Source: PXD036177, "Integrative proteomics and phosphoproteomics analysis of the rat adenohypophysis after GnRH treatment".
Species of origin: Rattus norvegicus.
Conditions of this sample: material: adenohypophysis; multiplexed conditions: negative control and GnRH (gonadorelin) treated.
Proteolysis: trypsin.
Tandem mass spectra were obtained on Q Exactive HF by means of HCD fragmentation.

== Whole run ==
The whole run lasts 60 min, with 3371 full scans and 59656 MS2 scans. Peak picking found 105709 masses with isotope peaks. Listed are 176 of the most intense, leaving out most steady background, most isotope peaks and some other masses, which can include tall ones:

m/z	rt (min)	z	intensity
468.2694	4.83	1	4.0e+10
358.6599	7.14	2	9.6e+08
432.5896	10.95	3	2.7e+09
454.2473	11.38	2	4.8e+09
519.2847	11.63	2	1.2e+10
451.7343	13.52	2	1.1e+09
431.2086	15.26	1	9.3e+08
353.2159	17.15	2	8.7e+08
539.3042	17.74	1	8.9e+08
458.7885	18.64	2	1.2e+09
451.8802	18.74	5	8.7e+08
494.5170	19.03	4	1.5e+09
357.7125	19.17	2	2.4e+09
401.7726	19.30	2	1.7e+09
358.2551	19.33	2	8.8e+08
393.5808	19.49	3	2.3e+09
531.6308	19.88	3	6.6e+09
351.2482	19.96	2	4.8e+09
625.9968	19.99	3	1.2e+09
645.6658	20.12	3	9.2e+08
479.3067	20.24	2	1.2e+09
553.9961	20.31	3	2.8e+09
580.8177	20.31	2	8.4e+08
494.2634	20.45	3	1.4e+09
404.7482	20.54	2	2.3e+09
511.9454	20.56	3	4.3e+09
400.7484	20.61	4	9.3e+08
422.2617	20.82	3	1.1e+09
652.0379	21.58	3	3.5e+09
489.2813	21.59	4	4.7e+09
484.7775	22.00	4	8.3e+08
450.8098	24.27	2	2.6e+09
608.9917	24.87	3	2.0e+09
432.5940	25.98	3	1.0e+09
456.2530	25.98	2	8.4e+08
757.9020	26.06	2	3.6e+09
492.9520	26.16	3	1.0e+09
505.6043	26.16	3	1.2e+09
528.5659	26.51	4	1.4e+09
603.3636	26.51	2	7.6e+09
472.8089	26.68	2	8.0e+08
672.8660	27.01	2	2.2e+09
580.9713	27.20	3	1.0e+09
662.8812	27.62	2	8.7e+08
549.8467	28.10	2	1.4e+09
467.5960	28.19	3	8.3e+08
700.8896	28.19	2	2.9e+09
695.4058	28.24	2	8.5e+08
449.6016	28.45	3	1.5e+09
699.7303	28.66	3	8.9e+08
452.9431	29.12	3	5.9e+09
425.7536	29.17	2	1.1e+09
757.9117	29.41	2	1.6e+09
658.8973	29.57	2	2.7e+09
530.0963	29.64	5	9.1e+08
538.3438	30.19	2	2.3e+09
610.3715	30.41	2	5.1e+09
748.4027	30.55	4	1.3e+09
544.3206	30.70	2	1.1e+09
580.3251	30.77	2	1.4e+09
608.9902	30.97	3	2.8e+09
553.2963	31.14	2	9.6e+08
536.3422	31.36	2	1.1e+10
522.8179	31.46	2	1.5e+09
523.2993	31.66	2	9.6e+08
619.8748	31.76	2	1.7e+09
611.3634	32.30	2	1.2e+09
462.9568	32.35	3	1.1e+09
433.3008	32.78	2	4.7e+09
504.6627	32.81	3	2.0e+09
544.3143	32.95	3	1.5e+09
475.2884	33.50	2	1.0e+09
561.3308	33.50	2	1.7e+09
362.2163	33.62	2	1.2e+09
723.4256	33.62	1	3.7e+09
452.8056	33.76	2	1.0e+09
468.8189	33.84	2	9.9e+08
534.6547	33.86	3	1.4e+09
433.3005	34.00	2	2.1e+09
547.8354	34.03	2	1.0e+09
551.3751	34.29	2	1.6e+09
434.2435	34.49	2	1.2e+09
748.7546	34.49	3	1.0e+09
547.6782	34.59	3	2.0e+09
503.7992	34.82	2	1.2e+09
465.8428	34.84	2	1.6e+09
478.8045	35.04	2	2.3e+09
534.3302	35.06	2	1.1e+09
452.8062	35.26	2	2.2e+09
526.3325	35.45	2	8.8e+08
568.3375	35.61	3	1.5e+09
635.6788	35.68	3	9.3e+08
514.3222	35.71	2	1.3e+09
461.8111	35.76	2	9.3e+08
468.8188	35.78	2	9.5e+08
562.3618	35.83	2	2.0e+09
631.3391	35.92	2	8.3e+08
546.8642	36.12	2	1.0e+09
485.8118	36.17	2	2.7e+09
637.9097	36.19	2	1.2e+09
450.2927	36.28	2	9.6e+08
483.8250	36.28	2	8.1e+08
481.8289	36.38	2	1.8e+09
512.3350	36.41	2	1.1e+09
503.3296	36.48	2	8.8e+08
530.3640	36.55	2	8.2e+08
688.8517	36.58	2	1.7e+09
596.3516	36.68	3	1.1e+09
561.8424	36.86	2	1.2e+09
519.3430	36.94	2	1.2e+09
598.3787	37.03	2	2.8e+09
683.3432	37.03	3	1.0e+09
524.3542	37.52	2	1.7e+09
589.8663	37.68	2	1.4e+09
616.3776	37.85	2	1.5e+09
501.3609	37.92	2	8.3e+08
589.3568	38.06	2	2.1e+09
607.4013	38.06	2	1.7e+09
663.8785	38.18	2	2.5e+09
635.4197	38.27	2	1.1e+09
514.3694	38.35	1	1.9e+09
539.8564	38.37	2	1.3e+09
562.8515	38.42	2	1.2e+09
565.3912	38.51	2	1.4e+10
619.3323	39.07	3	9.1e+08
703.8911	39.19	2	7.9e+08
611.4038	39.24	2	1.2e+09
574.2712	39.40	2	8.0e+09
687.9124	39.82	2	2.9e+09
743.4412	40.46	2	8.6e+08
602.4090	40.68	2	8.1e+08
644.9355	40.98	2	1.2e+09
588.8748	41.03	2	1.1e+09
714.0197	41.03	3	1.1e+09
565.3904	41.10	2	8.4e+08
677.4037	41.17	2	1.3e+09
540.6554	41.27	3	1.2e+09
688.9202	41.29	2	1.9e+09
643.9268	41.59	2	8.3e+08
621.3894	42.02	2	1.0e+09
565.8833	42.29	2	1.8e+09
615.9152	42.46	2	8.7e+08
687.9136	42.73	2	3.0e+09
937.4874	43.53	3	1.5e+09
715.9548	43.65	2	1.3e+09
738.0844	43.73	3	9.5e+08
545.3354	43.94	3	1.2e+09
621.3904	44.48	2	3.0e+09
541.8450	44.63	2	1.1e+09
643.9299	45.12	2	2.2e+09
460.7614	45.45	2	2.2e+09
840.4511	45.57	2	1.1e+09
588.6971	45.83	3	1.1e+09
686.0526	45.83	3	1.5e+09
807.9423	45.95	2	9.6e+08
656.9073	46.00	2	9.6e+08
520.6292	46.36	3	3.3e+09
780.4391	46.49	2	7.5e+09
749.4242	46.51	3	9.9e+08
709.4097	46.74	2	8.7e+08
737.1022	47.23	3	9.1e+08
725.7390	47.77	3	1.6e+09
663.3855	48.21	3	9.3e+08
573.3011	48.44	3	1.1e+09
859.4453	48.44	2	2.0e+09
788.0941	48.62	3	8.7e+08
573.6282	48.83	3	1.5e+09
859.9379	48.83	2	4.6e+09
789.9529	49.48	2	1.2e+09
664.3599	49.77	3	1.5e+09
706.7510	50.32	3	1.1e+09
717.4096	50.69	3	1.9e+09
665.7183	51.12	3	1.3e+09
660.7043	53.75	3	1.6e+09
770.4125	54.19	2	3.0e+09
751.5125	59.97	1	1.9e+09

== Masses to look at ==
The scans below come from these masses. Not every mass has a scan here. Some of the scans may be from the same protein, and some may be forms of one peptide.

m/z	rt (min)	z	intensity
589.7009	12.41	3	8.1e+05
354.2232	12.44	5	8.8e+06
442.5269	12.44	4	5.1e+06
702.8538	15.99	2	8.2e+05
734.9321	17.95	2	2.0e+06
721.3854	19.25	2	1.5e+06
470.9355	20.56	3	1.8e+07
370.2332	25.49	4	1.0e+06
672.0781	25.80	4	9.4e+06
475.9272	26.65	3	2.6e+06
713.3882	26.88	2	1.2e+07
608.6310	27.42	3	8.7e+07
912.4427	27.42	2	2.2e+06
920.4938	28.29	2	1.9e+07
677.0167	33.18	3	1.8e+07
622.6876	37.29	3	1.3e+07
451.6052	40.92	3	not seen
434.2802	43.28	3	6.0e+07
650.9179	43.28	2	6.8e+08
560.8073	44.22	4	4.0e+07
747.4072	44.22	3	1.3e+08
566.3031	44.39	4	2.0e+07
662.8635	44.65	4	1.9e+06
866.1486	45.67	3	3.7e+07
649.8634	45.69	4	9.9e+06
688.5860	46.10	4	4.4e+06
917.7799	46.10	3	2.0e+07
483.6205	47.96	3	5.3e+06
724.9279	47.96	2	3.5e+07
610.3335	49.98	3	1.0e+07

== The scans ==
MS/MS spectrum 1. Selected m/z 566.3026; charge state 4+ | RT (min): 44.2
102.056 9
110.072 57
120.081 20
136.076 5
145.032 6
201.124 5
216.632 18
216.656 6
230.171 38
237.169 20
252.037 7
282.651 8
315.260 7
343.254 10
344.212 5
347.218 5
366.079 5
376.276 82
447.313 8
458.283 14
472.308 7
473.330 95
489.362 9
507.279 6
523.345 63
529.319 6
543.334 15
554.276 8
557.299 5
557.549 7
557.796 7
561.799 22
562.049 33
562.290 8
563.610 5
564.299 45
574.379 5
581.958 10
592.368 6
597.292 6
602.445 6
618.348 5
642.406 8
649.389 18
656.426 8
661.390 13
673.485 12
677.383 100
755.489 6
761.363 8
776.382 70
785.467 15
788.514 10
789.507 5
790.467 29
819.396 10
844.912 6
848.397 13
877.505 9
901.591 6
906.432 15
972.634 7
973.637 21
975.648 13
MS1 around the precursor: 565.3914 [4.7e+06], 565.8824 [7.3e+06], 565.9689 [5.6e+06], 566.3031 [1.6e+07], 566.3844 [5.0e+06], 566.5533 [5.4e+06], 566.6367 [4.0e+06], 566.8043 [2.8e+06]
Matches:
1. (tmt)-LEALELNEC(cam)IDHTPK(tmt) with a sodium ion in place of a proton (+21.982 Da) (unlocalised) - 90%
Peaks accounted for:
- y1, 376.276
- y2, 473.330
- y2²⁺, 237.169
- y3, 574.379
- b1, 343.254
- b3, 543.334
- b4, 656.426
- b5, 785.467
- b12²⁺, 844.912
- y4-H2O²⁺, 347.218
- a1, 315.260
- parent-H2O⁴⁺, 561.799
- parent-NH3⁴⁺, 562.049
- E immonium, 102.056
- H immonium, 110.072
- cleaved tag, 230.171

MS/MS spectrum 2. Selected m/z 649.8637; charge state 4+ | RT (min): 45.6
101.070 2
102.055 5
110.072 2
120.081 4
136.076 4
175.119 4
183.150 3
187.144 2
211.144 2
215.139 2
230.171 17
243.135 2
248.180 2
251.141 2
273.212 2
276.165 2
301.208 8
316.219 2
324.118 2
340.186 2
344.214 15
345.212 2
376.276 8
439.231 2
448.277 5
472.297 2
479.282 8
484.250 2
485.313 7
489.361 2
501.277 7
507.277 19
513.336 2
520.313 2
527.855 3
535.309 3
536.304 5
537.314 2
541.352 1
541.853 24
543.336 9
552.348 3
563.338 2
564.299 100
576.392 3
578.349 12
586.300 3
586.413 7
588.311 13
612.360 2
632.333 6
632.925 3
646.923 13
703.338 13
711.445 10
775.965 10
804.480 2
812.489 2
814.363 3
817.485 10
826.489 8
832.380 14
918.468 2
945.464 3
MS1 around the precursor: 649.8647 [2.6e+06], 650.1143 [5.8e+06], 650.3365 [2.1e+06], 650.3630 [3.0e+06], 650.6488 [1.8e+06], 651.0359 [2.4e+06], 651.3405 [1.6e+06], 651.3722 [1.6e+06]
Matches:
1. (tmt)-PGIDK(tmt)LPIEETLEDSPQTR - 99%
Peaks accounted for:
- y1, 175.119
- y2, 276.165
- y4, 501.277
- y4²⁺, 251.141
- y5, 588.311
- y6, 703.338
- y7, 832.380
- y8, 945.464
- b4, 612.360
- b5²⁺, 485.313
- b6²⁺, 541.853
- b8²⁺, 646.923
- b9²⁺, 711.445
- b10²⁺, 775.965
- b11²⁺, 826.489
- y4-NH3, 484.250
- y7-H2O, 814.363
- b11-H2O²⁺, 817.485
- PIE internal, 340.186
- Q immonium, 101.070
- E immonium, 102.055
- cleaved tag, 230.171

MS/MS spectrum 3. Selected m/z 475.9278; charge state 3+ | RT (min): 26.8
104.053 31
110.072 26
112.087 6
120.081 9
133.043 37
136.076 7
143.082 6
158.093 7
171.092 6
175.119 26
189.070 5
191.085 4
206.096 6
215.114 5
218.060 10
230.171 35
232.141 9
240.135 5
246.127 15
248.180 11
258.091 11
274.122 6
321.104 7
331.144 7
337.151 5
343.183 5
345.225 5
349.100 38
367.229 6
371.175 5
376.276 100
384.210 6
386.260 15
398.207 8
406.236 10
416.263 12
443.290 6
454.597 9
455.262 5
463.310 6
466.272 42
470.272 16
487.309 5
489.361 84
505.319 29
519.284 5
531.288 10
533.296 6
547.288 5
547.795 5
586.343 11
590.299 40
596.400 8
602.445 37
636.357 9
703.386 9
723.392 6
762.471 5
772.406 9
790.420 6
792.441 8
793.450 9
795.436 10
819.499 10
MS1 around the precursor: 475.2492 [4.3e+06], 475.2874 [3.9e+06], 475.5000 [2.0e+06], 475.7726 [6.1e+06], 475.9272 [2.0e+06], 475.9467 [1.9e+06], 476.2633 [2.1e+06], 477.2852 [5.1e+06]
Matches:
1. (tmt)-STGDISMEK(tmt) - 98%
Peaks accounted for:
- y1, 376.276
- y2, 505.319
- y3, 636.357
- y4, 723.392
- b4, 590.299
- b5, 703.386
- b6, 790.420
- y2-H2O, 487.309
- b6-H2O, 772.406
- M immonium, 104.053
- cleaved tag, 230.171

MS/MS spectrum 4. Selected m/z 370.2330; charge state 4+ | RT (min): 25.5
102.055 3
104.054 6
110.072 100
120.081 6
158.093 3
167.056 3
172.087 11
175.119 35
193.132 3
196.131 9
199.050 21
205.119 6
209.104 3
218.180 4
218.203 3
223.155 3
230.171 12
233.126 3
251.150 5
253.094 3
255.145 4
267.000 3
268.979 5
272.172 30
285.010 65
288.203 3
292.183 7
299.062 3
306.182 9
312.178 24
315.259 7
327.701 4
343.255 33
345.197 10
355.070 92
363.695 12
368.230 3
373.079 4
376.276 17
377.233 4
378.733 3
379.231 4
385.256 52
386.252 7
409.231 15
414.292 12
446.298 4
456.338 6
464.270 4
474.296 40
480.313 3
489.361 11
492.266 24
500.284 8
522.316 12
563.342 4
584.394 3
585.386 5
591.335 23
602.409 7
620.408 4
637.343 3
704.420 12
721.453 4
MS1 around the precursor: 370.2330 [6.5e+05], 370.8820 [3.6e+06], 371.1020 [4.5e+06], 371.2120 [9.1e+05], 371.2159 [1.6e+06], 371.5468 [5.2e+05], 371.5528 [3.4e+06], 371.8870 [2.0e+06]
Matches:
1. (tmt)-LAVAHHMIK(tmt) - 99%
Peaks accounted for:
- y1, 376.276
- y2, 489.361
- y3, 620.408
- y4²⁺, 379.231
- b1, 343.255
- b2, 414.292
- b4, 584.394
- b5, 721.453
- a1, 315.259
- M immonium, 104.054
- H immonium, 110.072
- cleaved tag, 230.171

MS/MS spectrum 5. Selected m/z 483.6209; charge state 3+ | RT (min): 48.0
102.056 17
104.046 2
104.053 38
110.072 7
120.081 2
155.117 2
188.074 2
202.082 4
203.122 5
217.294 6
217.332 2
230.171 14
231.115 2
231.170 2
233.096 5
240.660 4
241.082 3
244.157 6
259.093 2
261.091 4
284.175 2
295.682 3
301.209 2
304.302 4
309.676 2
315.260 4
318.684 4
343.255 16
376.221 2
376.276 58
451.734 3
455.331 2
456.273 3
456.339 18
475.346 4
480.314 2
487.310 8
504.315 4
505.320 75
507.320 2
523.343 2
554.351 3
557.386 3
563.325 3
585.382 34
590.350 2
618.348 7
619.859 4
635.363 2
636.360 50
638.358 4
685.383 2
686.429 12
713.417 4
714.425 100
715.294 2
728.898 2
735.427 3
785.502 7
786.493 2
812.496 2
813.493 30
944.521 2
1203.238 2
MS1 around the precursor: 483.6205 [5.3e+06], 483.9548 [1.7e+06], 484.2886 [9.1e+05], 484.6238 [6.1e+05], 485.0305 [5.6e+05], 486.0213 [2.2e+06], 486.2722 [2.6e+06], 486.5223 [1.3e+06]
Matches:
1. (tmt)-ILEEVMEK(tmt) - 99%
Peaks accounted for:
- y1, 376.276
- y2, 505.320
- y3, 636.360
- y3²⁺, 318.684
- y4, 735.427
- b1, 343.255
- b2, 456.339
- b3, 585.382
- b4, 714.425
- b5, 813.493
- y2-H2O, 487.310
- y2-H2O²⁺, 244.157
- y3-H2O, 618.348
- y3-H2O²⁺, 309.676
- a1, 315.260
- a3, 557.386
- a4, 686.429
- a5, 785.502
- VM-CO internal, 203.122
- VM internal, 231.115
- ME-CO internal, 233.096
- EE-H2O internal, 241.082
- EE internal, 259.093
- ME internal, 261.091
- E immonium, 102.056
- M immonium, 104.053
- cleaved tag, 230.171

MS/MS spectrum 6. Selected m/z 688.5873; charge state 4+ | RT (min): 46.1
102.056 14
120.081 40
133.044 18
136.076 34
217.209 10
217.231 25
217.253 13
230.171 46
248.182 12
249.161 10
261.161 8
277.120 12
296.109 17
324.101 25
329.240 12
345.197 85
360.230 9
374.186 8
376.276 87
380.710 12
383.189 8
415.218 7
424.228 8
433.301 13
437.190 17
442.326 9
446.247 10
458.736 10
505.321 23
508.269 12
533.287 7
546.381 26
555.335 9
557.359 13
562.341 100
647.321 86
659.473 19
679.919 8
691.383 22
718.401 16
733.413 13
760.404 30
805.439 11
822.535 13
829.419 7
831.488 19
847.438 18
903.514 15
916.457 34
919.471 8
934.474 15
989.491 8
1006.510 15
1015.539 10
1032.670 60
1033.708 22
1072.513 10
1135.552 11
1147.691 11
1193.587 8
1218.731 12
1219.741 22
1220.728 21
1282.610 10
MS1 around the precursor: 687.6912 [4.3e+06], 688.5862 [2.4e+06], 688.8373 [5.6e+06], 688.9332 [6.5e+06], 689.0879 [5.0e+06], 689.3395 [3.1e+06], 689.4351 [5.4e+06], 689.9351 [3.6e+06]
Matches:
1. (tmt)-SESNLSSVC(cam)YIFESNNEGEK(tmt) - 99%
Peaks accounted for:
- y1, 376.276
- y2, 505.321
- y3, 562.341
- y4, 691.383
- y5, 805.439
- y6, 919.471
- y7, 1006.510
- y8, 1135.552
- y9, 1282.610
- b2, 446.247
- b3, 533.287
- b4, 647.321
- b5, 760.404
- b6, 847.438
- b7, 934.474
- b9, 1193.587
- y7-NH3, 989.491
- b6-H2O, 829.419
- b7-H2O, 916.457
- b8-H2O, 1015.539
- IF internal, 261.161
- FE internal, 277.120
- C(cam)Y-CO internal, 296.109
- C(cam)Y internal, 324.101
- YIF internal, 424.228
- C(cam)YI internal, 437.190
- E immonium, 102.056
- F immonium, 120.081
- C(cam) immonium, 133.044
- Y immonium, 136.076
- cleaved tag, 230.171

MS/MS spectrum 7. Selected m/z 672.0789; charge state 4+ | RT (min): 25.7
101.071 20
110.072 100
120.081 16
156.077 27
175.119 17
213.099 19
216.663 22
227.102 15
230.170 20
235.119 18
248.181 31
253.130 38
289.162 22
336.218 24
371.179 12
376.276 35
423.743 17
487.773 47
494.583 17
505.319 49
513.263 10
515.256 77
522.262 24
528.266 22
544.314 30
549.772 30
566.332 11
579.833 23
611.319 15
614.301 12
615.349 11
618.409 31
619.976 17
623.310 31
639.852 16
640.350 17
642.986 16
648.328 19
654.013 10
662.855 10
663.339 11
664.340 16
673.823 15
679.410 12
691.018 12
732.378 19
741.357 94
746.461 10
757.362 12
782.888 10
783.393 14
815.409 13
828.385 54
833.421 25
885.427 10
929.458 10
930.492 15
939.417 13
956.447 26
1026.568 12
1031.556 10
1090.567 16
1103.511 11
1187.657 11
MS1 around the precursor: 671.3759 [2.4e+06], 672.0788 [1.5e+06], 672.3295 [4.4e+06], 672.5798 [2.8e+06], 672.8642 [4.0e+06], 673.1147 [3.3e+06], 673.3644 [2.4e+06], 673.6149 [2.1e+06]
Matches:
1. (tmt)-NETSATHQFVHTFQSPEPENR - 99%
Peaks accounted for:
- y1, 175.119
- y2, 289.162
- y4, 515.256
- y6, 741.357
- y6²⁺, 371.179
- y7, 828.385
- y8, 956.447
- y9, 1103.511
- b5, 732.378
- b6, 833.421
- b8²⁺, 549.772
- b9²⁺, 623.310
- b11³⁺, 494.583
- b12³⁺, 528.266
- b14²⁺, 929.458
- b14³⁺, 619.976
- y8-NH3, 939.417
- b6-H2O, 815.409
- b9-H2O²⁺, 614.301
- b12-H2O²⁺, 782.888
- PE internal, 227.102
- Q immonium, 101.071
- H immonium, 110.072
- F immonium, 120.081
- cleaved tag, 230.170
- b12-H2O²⁺ iso1, 783.393

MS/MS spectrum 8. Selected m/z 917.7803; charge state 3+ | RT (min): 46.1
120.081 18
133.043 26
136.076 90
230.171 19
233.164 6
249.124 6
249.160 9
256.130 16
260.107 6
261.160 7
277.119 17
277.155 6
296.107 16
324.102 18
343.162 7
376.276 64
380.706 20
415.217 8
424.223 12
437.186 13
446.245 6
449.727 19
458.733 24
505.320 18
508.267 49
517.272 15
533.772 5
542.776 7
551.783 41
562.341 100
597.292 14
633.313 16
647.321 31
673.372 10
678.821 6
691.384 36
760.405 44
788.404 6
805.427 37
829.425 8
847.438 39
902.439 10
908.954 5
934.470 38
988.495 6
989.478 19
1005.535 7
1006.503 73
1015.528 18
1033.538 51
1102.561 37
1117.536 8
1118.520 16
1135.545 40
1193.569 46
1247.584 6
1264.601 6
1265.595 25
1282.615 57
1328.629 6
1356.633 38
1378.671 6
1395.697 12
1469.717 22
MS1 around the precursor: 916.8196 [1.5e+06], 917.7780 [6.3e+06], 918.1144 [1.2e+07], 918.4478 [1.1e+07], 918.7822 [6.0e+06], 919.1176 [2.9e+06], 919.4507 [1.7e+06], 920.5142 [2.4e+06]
The same neutral mass as scan 6, at another charge and at about the same time. The peaks in common include that scan's y1, y2, y3, y4, y5, y7, y8 and y9.
Matches:
1. (tmt)-SESNLSSVC(cam)YIFESNNEGEK(tmt) - 99%
Peaks accounted for:
- y1, 376.276
- y2, 505.320
- y3, 562.341
- y4, 691.384
- y5, 805.427
- y7, 1006.503
- y8, 1135.545
- y9, 1282.615
- y10, 1395.697
- b2, 446.245
- b4, 647.321
- b5, 760.405
- b6, 847.438
- b7, 934.470
- b8, 1033.538
- b9, 1193.569
- b10, 1356.633
- b11, 1469.717
- y4-H2O, 673.372
- y5-NH3, 788.404
- y6-NH3, 902.439
- y7-H2O, 988.495
- y7-NH3, 989.478
- y8-H2O, 1117.536
- y8-NH3, 1118.520
- y9-H2O, 1264.601
- y9-NH3, 1265.595
- y10-NH3, 1378.671
- b6-H2O, 829.425
- b8-H2O, 1015.528
- IF-CO internal, 233.164
- FE-CO internal, 249.124
- YI-CO internal, 249.160
- VC(cam) internal, 260.107
- IF internal, 261.160
- FE internal, 277.119
- YI internal, 277.155
- C(cam)Y-CO internal, 296.107
- C(cam)Y internal, 324.102
- YIF internal, 424.223
- C(cam)YI internal, 437.186
- F immonium, 120.081
- C(cam) immonium, 133.043
- Y immonium, 136.076
- cleaved tag, 230.171

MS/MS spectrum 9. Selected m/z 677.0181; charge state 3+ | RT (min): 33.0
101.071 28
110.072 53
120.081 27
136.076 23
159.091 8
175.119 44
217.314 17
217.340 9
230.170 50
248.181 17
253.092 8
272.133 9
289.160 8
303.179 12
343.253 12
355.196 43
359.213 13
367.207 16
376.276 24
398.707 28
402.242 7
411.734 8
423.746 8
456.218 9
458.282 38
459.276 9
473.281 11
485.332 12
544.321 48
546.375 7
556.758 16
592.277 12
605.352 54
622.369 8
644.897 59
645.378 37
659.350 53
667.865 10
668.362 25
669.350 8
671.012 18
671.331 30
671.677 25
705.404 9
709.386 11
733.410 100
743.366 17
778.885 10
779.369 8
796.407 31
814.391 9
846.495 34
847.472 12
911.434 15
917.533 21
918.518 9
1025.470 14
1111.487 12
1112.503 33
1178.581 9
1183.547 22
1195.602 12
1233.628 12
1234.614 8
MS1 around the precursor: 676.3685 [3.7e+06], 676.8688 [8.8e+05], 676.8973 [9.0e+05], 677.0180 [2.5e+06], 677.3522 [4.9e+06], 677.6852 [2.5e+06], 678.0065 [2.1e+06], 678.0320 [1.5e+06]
Matches:
1. (tmt)-EVFQIASNDHDAAINR - 99%
Peaks accounted for:
- y1, 175.119
- y2, 289.160
- y3, 402.242
- y4, 473.281
- y5, 544.321
- y6, 659.350
- y7, 796.407
- y7²⁺, 398.707
- y8, 911.434
- y8²⁺, 456.218
- y9, 1025.470
- y10, 1112.503
- y10²⁺, 556.758
- y11, 1183.547
- y11²⁺, 592.277
- b1, 359.213
- b2, 458.282
- b3, 605.352
- b4, 733.410
- b5, 846.495
- b6, 917.533
- b9, 1233.628
- b11²⁺, 743.366
- b12²⁺, 778.885
- b13²⁺, 814.391
- y2-NH3, 272.133
- y7-NH3, 779.369
- parent-H2O³⁺, 671.012
- parent-NH3³⁺, 671.331
- DH internal, 253.092
- Q immonium, 101.071
- H immonium, 110.072
- F immonium, 120.081
- cleaved tag, 230.170

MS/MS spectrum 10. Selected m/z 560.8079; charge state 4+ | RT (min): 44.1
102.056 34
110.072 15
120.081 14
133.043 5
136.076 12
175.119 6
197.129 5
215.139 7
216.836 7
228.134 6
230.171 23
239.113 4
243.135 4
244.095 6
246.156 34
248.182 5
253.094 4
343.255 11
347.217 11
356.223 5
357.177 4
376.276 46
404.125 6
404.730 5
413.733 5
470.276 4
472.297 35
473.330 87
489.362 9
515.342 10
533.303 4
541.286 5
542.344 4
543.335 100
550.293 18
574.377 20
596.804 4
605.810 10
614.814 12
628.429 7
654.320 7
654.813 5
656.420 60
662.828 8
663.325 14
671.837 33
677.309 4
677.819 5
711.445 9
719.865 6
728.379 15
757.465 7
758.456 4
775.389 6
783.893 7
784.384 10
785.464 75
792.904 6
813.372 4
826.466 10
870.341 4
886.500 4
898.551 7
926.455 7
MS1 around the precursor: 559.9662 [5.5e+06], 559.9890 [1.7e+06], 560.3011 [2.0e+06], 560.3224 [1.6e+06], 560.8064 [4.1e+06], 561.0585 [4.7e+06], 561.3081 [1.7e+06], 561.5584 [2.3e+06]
Compared with scan 1, this peptide measures about 21.98 Da lighter. The peaks in common include that scan's b1, b3, b4, b5, y1, y2 and y3.
Matches:
1. (tmt)-LEALELNEC(cam)IDHTPK(tmt) - 99%
Peaks accounted for:
- y1, 376.276
- y2, 473.330
- y3, 574.377
- y4²⁺, 356.223
- y5, 826.466
- y5²⁺, 413.733
- y6²⁺, 470.276
- y7²⁺, 550.293
- y8²⁺, 614.814
- y9²⁺, 671.837
- y10²⁺, 728.379
- y11²⁺, 792.904
- b1, 343.255
- b2, 472.297
- b3, 543.335
- b4, 656.420
- b5, 785.464
- b6, 898.551
- y4-H2O²⁺, 347.217
- y5-H2O²⁺, 404.730
- y7-H2O²⁺, 541.286
- y8-H2O²⁺, 605.810
- y9-H2O²⁺, 662.828
- y9-NH3²⁺, 663.325
- y10-NH3²⁺, 719.865
- y11-H2O²⁺, 783.893
- y11-NH3²⁺, 784.384
- a3, 515.342
- a4, 628.429
- a5, 757.465
- LE-CO internal, 215.139
- LN internal, 228.134
- HT internal, 239.113
- LE internal, 243.135
- NE internal, 244.095
- DH internal, 253.094
- ELN internal, 357.177
- NEC(cam) internal, 404.125
- E immonium, 102.056
- H immonium, 110.072
- C(cam) immonium, 133.043
- cleaved tag, 230.171

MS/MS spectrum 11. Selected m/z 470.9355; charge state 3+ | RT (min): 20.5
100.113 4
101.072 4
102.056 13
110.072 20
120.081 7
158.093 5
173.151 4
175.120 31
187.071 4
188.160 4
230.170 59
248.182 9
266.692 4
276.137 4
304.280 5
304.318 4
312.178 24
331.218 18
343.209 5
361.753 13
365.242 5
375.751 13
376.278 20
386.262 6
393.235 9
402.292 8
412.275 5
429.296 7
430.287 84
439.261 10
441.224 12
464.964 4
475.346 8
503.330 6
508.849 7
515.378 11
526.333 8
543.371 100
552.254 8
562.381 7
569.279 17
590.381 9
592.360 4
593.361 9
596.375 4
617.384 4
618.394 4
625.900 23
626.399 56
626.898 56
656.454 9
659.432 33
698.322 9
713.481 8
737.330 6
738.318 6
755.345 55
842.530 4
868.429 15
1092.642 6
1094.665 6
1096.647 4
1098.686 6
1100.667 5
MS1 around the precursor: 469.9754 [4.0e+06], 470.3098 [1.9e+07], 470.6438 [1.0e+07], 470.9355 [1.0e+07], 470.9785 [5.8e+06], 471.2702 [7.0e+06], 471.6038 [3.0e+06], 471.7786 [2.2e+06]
Matches:
1. (tmt)-TVIIGEQEHR - 99%
Peaks accounted for:
- y1, 175.120
- y2, 312.178
- y3, 441.224
- y4, 569.279
- y5, 698.322
- y6, 755.345
- y7, 868.429
- b1, 331.218
- b2, 430.287
- b3, 543.371
- b4, 656.454
- b5, 713.481
- y1-NH3, 158.093
- y4-NH3, 552.254
- y4-H2O²⁺, 276.137
- y6-H2O, 737.330
- y6-NH3, 738.318
- b2-H2O, 412.275
- a2, 402.292
- a3, 515.378
- GE internal, 187.071
- Q immonium, 101.072
- E immonium, 102.056
- H immonium, 110.072
- cleaved tag, 230.170

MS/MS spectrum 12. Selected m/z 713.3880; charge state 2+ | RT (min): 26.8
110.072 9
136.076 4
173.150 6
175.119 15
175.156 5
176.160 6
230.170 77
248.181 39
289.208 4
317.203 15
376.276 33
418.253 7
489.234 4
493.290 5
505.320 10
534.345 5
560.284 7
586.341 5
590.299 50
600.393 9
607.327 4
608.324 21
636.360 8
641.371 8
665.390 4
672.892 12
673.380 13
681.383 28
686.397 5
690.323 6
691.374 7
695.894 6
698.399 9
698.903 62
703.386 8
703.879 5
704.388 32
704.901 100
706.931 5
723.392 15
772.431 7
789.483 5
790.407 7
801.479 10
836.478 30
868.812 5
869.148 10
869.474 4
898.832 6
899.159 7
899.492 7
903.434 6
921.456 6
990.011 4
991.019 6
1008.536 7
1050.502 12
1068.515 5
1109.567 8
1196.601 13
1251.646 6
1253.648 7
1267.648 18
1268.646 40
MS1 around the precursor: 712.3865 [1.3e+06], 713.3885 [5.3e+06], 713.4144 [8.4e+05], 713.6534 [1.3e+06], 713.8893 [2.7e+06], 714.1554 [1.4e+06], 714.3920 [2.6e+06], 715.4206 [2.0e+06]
Same neutral mass as scan 3, at another charge and at about the same time. Recurring here: scan 3's b4, b5, b6, y1, y2, y3 and y4.
Matches:
1. (tmt)-STGDISMEK(tmt) - 99%
Peaks accounted for:
- y1, 376.276
- y2, 505.320
- y3, 636.360
- y4, 723.392
- y5, 836.478
- y7, 1008.536
- y8, 1109.567
- b1, 317.203
- b2, 418.253
- b4, 590.299
- b5, 703.386
- b6, 790.407
- b7, 921.456
- b8, 1050.502
- a1, 289.208
- parent-H2O²⁺, 704.388
- cleaved tag, 230.170

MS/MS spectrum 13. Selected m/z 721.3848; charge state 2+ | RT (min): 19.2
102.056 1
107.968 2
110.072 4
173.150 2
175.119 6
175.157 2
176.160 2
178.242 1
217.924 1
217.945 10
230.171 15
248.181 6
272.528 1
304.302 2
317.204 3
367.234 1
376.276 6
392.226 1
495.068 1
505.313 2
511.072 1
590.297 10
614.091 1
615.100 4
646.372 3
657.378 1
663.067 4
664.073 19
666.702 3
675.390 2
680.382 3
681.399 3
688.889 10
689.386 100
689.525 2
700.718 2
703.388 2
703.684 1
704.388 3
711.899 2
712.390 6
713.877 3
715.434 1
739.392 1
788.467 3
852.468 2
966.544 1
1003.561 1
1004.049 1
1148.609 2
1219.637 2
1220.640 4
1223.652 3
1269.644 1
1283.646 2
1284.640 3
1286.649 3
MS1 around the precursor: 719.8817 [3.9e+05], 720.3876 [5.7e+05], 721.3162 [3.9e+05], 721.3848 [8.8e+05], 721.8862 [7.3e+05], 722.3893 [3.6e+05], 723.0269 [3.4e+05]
Relative to scan 3, the neutral mass is about 15.99 Da heavier. Shared peaks include scan 3's b4, b5, y1 and y2. Moved by the same mass: scan 3's y4 to 739.392.
Matches:
1. (tmt)-STGDISM(ox)EK(tmt) - 90%
Peaks accounted for:
- y1, 376.276
- y2, 505.313
- y4, 739.392
- y5, 852.468
- b1, 317.204
- b4, 590.297
- b5, 703.388
- y5-CH4SO, 788.467
- a5, 675.390
- parent-CH4SO²⁺, 689.386
- parent-H2O²⁺, 712.390
- E immonium, 102.056
- cleaved tag, 230.171

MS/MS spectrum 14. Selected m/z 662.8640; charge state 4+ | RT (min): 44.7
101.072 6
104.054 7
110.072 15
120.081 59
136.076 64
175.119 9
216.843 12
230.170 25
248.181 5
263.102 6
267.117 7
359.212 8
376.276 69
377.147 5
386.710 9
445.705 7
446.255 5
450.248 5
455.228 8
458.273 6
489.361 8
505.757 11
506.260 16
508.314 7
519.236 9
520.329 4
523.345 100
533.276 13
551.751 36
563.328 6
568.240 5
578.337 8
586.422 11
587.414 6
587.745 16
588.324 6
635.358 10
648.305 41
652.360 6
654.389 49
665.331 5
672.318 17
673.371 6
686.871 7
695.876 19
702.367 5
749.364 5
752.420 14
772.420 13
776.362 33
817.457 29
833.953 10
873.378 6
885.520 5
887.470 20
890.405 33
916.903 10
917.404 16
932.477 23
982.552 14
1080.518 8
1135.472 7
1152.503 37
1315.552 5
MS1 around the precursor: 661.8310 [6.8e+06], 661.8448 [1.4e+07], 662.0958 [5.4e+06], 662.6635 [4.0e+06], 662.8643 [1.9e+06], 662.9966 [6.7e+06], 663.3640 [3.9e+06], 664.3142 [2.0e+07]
Matches:
1. (tmt)-DIEK(tmt)AC(cam)QSIYPLHDVFVR - 99%
Peaks accounted for:
- y1, 175.119
- y4, 520.329
- y5, 635.358
- y6, 772.420
- y6²⁺, 386.710
- y8, 982.552
- y11²⁺, 673.371
- b5²⁺, 508.314
- b6²⁺, 588.324
- b7²⁺, 652.360
- b8²⁺, 695.876
- b9²⁺, 752.420
- b10²⁺, 833.953
- b8-H2O²⁺, 686.871
- Q immonium, 101.072
- H immonium, 110.072
- F immonium, 120.081
- Y immonium, 136.076
- cleaved tag, 230.170

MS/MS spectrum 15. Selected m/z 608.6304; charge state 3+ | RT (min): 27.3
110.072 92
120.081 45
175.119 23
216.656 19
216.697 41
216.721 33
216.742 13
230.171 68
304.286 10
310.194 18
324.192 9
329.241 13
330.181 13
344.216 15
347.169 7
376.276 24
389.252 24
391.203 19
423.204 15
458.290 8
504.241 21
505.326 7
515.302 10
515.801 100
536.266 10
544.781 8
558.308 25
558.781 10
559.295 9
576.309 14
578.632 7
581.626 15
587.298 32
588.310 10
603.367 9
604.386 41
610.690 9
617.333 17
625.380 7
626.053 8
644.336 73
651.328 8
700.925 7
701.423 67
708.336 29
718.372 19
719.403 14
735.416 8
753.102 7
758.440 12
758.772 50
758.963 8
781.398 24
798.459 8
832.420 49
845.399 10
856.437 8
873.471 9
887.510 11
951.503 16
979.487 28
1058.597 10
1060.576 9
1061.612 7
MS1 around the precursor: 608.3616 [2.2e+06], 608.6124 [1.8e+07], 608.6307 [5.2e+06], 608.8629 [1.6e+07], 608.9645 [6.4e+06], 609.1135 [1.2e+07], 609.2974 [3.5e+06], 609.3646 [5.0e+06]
Matches:
1. (tmt)-NC(cam)LTNFHGM(ox)DLTR - 99%
Peaks accounted for:
- y1, 175.119
- y3, 389.252
- y6, 708.336
- y7, 845.399
- y7²⁺, 423.204
- b1, 344.216
- b2, 504.241
- b3, 617.333
- b4, 718.372
- b5, 832.420
- b6, 979.487
- b7²⁺, 558.781
- b8²⁺, 587.298
- y6-CH4SO, 644.336
- y7-CH4SO, 781.398
- y7-CH4SO²⁺, 391.203
- H immonium, 110.072
- F immonium, 120.081
- cleaved tag, 230.171

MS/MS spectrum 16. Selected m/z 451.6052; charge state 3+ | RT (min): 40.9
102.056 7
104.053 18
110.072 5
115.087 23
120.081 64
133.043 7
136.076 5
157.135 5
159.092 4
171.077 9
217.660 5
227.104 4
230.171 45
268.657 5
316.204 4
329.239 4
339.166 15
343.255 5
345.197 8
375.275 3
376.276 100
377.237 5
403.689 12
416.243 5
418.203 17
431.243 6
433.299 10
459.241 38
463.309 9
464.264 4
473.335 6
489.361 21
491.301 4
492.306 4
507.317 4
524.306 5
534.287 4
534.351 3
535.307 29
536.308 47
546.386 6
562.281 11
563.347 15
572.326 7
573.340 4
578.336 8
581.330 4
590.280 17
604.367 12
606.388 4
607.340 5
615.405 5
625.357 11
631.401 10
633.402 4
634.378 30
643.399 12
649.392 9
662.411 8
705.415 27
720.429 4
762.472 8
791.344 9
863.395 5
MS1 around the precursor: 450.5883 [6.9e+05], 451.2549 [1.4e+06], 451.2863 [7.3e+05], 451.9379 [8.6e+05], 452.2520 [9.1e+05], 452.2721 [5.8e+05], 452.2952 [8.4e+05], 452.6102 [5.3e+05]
Matches:
1. (tmt)-FFTPPASK(tmt) - 99%
Peaks accounted for:
- y1, 376.276
- y2, 463.309
- y3, 534.351
- y4, 631.401
- y4²⁺, 316.204
- b1, 377.237
- b2, 524.306
- b3, 625.357
- b3-H2O, 607.340
- F immonium, 120.081
- cleaved tag, 230.171
Likely co-fragmented peptide: (tmt)-FSAVALC(cam)K(tmt), 3+, precursor 451.94. Ions: b3 535.307, y2 536.308, b4 634.378, y3 649.392, b5 705.415, y4 720.429

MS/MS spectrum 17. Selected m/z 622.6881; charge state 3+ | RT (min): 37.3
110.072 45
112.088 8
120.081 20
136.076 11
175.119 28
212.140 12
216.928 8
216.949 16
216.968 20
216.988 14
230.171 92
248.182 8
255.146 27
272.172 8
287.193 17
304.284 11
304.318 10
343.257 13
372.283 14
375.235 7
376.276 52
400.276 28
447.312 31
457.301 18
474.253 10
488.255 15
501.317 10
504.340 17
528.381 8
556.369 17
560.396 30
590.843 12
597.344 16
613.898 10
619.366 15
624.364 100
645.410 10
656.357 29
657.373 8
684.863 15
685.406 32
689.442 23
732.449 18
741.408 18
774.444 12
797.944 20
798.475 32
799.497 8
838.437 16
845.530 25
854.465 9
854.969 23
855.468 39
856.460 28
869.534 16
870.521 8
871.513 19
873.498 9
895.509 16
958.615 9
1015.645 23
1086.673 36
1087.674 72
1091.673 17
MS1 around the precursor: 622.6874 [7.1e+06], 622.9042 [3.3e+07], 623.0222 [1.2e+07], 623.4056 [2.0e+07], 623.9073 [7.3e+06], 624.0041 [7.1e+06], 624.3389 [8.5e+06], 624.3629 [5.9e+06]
Matches:
1. (tmt)-ESARPPQPEFLLPR - 99%
Peaks accounted for:
- y1, 175.119
- y2, 272.172
- y5, 645.410
- y6, 774.444
- y7, 871.513
- y10²⁺, 597.344
- b10²⁺, 684.863
- b11²⁺, 741.408
- b12²⁺, 797.944
- y2-NH3, 255.146
- y7-NH3, 854.465
- b4-NH3, 656.357
- R-NH3 immonium, 112.088
- F immonium, 120.081
- cleaved tag, 230.171

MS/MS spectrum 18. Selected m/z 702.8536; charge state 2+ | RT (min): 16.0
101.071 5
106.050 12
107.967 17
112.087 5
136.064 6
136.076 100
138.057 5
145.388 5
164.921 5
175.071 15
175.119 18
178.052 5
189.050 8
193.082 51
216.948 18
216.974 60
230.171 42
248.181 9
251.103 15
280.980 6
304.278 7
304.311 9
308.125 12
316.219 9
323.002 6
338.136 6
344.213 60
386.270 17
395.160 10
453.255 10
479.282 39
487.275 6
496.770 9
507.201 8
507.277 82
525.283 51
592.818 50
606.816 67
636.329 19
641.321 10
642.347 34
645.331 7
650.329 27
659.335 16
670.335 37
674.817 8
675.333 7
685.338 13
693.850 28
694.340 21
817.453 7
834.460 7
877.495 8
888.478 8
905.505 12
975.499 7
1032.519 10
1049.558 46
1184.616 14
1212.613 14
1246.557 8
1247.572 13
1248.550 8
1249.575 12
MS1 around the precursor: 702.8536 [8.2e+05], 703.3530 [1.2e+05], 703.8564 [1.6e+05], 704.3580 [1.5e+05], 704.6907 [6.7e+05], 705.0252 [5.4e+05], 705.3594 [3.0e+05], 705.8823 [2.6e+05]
Matches:
1. (tmt)-RPSTYASGYSS - 99%
Peaks accounted for:
- y1, 106.050
- y2, 193.082
- b1, 386.270
- b5, 834.460
- b6, 905.505
- b6²⁺, 453.255
- b7²⁺, 496.770
- b8, 1049.558
- b8²⁺, 525.283
- b9, 1212.613
- b9²⁺, 606.816
- b10²⁺, 650.329
- y2-H2O, 175.071
- y3-H2O, 338.136
- y4-H2O, 395.160
- b5-NH3, 817.453
- b6-NH3, 888.478
- b7-NH3, 975.499
- b8-NH3, 1032.519
- b10-H2O²⁺, 641.321
- parent-H2O²⁺, 693.850
- parent-NH3²⁺, 694.340
- YS internal, 251.103
- SGY internal, 308.125
- R-NH3 immonium, 112.087
- Y immonium, 136.076
- cleaved tag, 230.171

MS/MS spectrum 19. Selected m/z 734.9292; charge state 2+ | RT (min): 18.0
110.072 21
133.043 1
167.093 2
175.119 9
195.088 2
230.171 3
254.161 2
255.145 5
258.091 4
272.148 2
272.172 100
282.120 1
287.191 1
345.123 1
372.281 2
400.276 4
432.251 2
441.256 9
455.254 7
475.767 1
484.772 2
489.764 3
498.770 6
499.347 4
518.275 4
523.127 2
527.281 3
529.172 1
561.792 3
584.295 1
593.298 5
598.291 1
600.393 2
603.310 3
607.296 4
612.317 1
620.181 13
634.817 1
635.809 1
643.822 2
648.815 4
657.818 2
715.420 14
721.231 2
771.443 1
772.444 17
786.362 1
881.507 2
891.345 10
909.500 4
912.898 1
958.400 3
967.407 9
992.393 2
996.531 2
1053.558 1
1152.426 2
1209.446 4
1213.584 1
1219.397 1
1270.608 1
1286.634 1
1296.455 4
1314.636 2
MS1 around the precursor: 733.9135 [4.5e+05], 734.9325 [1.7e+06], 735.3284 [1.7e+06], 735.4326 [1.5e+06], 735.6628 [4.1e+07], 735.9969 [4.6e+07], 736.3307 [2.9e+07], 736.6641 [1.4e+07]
Matches:
1. (tmt)-VEHAVAEGAK(tmt) - 60%
Peaks accounted for:
- H immonium, 110.072
- cleaved tag, 230.171
Likely co-fragmented peptide: (tmt)-GIVTDGHSGC(cam)TPC(cam)SC(cam)DPR, 3+, precursor 735.66. Ions: y1 175.119, y2 272.172, b2 400.276, b3 499.347, b4 600.393, b5 715.420, b6 772.444, y7 891.345, b7 909.500, y8 992.393, b8 996.531, b9 1053.558, y9 1152.426, y10 1209.446, b10 1213.584, b11 1314.636

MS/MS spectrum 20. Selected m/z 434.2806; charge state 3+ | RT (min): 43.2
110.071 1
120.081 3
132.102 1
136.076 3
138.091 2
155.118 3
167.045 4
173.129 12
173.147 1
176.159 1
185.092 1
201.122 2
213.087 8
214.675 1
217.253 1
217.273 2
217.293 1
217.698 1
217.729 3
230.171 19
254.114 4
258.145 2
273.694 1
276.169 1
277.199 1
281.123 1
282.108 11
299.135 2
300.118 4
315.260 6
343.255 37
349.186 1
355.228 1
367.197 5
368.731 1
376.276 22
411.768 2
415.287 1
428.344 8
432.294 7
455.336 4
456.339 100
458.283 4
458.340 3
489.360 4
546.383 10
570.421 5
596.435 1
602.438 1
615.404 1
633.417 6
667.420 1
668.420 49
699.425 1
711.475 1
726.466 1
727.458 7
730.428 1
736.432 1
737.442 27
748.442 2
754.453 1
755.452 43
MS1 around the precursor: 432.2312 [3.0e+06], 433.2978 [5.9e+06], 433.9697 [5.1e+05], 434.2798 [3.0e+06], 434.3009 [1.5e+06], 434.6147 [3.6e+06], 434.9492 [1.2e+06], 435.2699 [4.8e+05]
Matches:
1. (tmt)-LIPDSIGK(tmt) - 99%
Peaks accounted for:
- y1, 376.276
- y3, 546.383
- y3²⁺, 273.694
- y4, 633.417
- y5, 748.442
- b1, 343.255
- b2, 456.339
- b4, 668.420
- b5, 755.452
- y2-H2O, 415.287
- y4-H2O, 615.404
- y5-H2O, 730.428
- b5-H2O, 737.442
- a1, 315.260
- a2, 428.344
- a5, 727.458
- SI-CO internal, 173.129
- PD-CO internal, 185.092
- SI internal, 201.122
- PD internal, 213.087
- SIG internal, 258.145
- PDS-H2O internal, 282.108
- PDS internal, 300.118
- cleaved tag, 230.171

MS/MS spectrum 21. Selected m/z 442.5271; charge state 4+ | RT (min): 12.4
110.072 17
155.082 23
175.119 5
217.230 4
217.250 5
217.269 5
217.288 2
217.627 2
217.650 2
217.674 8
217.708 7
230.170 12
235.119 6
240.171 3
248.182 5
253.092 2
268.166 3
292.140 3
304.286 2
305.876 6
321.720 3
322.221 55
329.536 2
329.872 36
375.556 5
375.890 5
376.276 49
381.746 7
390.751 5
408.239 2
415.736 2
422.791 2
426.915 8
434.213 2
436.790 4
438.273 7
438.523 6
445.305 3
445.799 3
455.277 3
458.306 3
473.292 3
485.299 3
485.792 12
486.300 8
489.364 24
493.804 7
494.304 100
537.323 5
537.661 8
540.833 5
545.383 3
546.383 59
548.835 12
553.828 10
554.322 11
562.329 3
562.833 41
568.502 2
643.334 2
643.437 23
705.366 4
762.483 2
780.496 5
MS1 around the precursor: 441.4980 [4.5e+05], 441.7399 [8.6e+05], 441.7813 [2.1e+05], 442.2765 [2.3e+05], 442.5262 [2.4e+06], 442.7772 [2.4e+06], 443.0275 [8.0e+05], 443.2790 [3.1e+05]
Matches:
1. (tmt)-RK(tmt)EDHPGIK(tmt) - 99%
Peaks accounted for:
- y1, 376.276
- y2, 489.364
- y3, 546.383
- y4, 643.437
- y4²⁺, 322.221
- y5, 780.496
- y5²⁺, 390.751
- b3²⁺, 436.790
- b4²⁺, 494.304
- b4³⁺, 329.872
- b5²⁺, 562.833
- b5³⁺, 375.556
- b7³⁺, 426.915
- b4-H2O²⁺, 485.299
- b4-NH3²⁺, 485.792
- b5-H2O²⁺, 553.828
- b5-NH3²⁺, 554.322
- parent-NH3⁴⁺, 438.273
- PG internal, 155.082
- HP internal, 235.119
- DH internal, 253.092
- PGI internal, 268.166
- HPG internal, 292.140
- H immonium, 110.072
- cleaved tag, 230.170
- b5³⁺ iso1, 375.890
- parent-NH3⁴⁺ iso1, 438.523

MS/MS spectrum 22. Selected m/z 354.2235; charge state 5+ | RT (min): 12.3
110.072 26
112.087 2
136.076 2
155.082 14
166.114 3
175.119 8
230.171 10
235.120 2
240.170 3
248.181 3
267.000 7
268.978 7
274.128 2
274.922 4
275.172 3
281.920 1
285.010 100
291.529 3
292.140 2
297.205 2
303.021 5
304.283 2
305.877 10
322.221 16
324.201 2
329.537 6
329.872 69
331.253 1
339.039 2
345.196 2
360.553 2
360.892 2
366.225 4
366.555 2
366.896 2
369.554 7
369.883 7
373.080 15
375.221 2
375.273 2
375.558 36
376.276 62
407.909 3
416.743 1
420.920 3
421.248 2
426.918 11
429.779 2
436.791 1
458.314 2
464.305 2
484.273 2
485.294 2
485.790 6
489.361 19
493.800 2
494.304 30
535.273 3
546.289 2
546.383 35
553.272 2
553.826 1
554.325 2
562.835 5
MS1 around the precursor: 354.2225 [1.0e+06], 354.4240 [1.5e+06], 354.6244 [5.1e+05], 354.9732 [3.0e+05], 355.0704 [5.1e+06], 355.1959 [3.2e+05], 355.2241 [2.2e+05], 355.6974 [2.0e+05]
Same neutral mass as scan 21, in a different charge state and at about the same time. The peaks in common include scan 21's b4³⁺, b5²⁺, b5³⁺, b7³⁺, y1, y2, y3 and y4²⁺.
Matches:
1. (tmt)-RK(tmt)EDHPGIK(tmt) - 98%
Peaks accounted for:
- y1, 376.276
- y2, 489.361
- y3, 546.383
- y4²⁺, 322.221
- b3²⁺, 436.791
- b3³⁺, 291.529
- b4²⁺, 494.304
- b4³⁺, 329.872
- b5²⁺, 562.835
- b5³⁺, 375.558
- b6³⁺, 407.909
- b7³⁺, 426.918
- b4-H2O²⁺, 485.294
- b4-NH3²⁺, 485.790
- b5-H2O²⁺, 553.826
- b5-NH3²⁺, 554.325
- PG internal, 155.082
- HP internal, 235.120
- HPG internal, 292.140
- H immonium, 110.072
- R-NH3 immonium, 112.087
- cleaved tag, 230.171

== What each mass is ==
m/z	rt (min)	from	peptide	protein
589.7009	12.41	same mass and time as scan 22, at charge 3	(tmt)-RK(tmt)EDHPGIK(tmt)	Gsto1
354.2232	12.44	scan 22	(tmt)-RK(tmt)EDHPGIK(tmt)	Gsto1
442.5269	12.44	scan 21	(tmt)-RK(tmt)EDHPGIK(tmt)	Gsto1
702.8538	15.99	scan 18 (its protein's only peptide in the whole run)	(tmt)-RPSTYASGYSS	Disp2 (rests on one peptide)
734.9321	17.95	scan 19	(tmt)-VEHAVAEGAK(tmt) (uncertain)	Pkn1, if the peptide is right
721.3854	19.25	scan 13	(tmt)-STGDISM(ox)EK(tmt)	Pkn1
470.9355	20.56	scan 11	(tmt)-TVIIGEQEHR	Atcay
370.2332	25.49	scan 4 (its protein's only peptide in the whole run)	(tmt)-LAVAHHMIK(tmt)	Nudt13 (rests on one peptide)
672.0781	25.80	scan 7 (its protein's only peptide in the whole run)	(tmt)-NETSATHQFVHTFQSPEPENR	Lmbrd2 (rests on one peptide)
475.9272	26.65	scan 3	(tmt)-STGDISMEK(tmt)	Pkn1
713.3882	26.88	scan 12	(tmt)-STGDISMEK(tmt)	Pkn1
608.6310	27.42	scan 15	(tmt)-NC(cam)LTNFHGM(ox)DLTR	Rps3a
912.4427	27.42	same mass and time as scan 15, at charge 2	(tmt)-NC(cam)LTNFHGM(ox)DLTR	Rps3a
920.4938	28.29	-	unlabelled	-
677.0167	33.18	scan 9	(tmt)-EVFQIASNDHDAAINR	Appl1
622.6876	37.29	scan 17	(tmt)-ESARPPQPEFLLPR	Atcay
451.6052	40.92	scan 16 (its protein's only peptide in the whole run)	(tmt)-FFTPPASK(tmt)	Virma (rests on one peptide)
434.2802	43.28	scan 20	(tmt)-LIPDSIGK(tmt)	Rps3a
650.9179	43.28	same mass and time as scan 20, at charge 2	(tmt)-LIPDSIGK(tmt)	Rps3a
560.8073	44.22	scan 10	(tmt)-LEALELNEC(cam)IDHTPK(tmt)	Gsto1
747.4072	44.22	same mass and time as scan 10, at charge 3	(tmt)-LEALELNEC(cam)IDHTPK(tmt)	Gsto1
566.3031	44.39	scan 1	(tmt)-LEALELNEC(cam)IDHTPK(tmt) with a sodium ion in place of a proton (+21.982 Da) (unlocalised)	Gsto1
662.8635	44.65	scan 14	(tmt)-DIEK(tmt)AC(cam)QSIYPLHDVFVR	Rps3a
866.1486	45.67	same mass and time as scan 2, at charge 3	(tmt)-PGIDK(tmt)LPIEETLEDSPQTR	Appl1
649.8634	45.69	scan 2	(tmt)-PGIDK(tmt)LPIEETLEDSPQTR	Appl1
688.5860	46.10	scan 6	(tmt)-SESNLSSVC(cam)YIFESNNEGEK(tmt)	Appl1
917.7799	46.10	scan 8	(tmt)-SESNLSSVC(cam)YIFESNNEGEK(tmt)	Appl1
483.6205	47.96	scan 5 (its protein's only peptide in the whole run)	(tmt)-ILEEVMEK(tmt)	Lnpk (rests on one peptide)
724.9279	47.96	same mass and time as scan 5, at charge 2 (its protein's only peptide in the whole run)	(tmt)-ILEEVMEK(tmt)	Lnpk (rests on one peptide)
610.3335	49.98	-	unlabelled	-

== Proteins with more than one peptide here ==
- Scans 1, 10, 21 and 22: 2 peptides of Glutathione S-transferase omega-1 (Gsto1, Q9Z339). These scans cover residues 135-143 and 184-198 of its 241 residues.
- Scans 2, 6, 8 and 9: 3 peptides of Adaptor protein, phosphotyrosine interacting with PH domain and leucine zipper 1 (Appl1, A0ABK0M7T7). These scans cover residues 2-20, 131-146 and 607-626 of its 720 residues.
- Scans 11 and 17: 2 peptides of Caytaxin (Atcay, Q1M168). These scans cover residues 156-165 and 333-346 of its 372 residues.
- Scans 14, 15 and 20: 3 peptides of Small ribosomal subunit protein eS1 (Rps3a, P49242). These scans cover residues 95-107 and 188-213 of its 264 residues.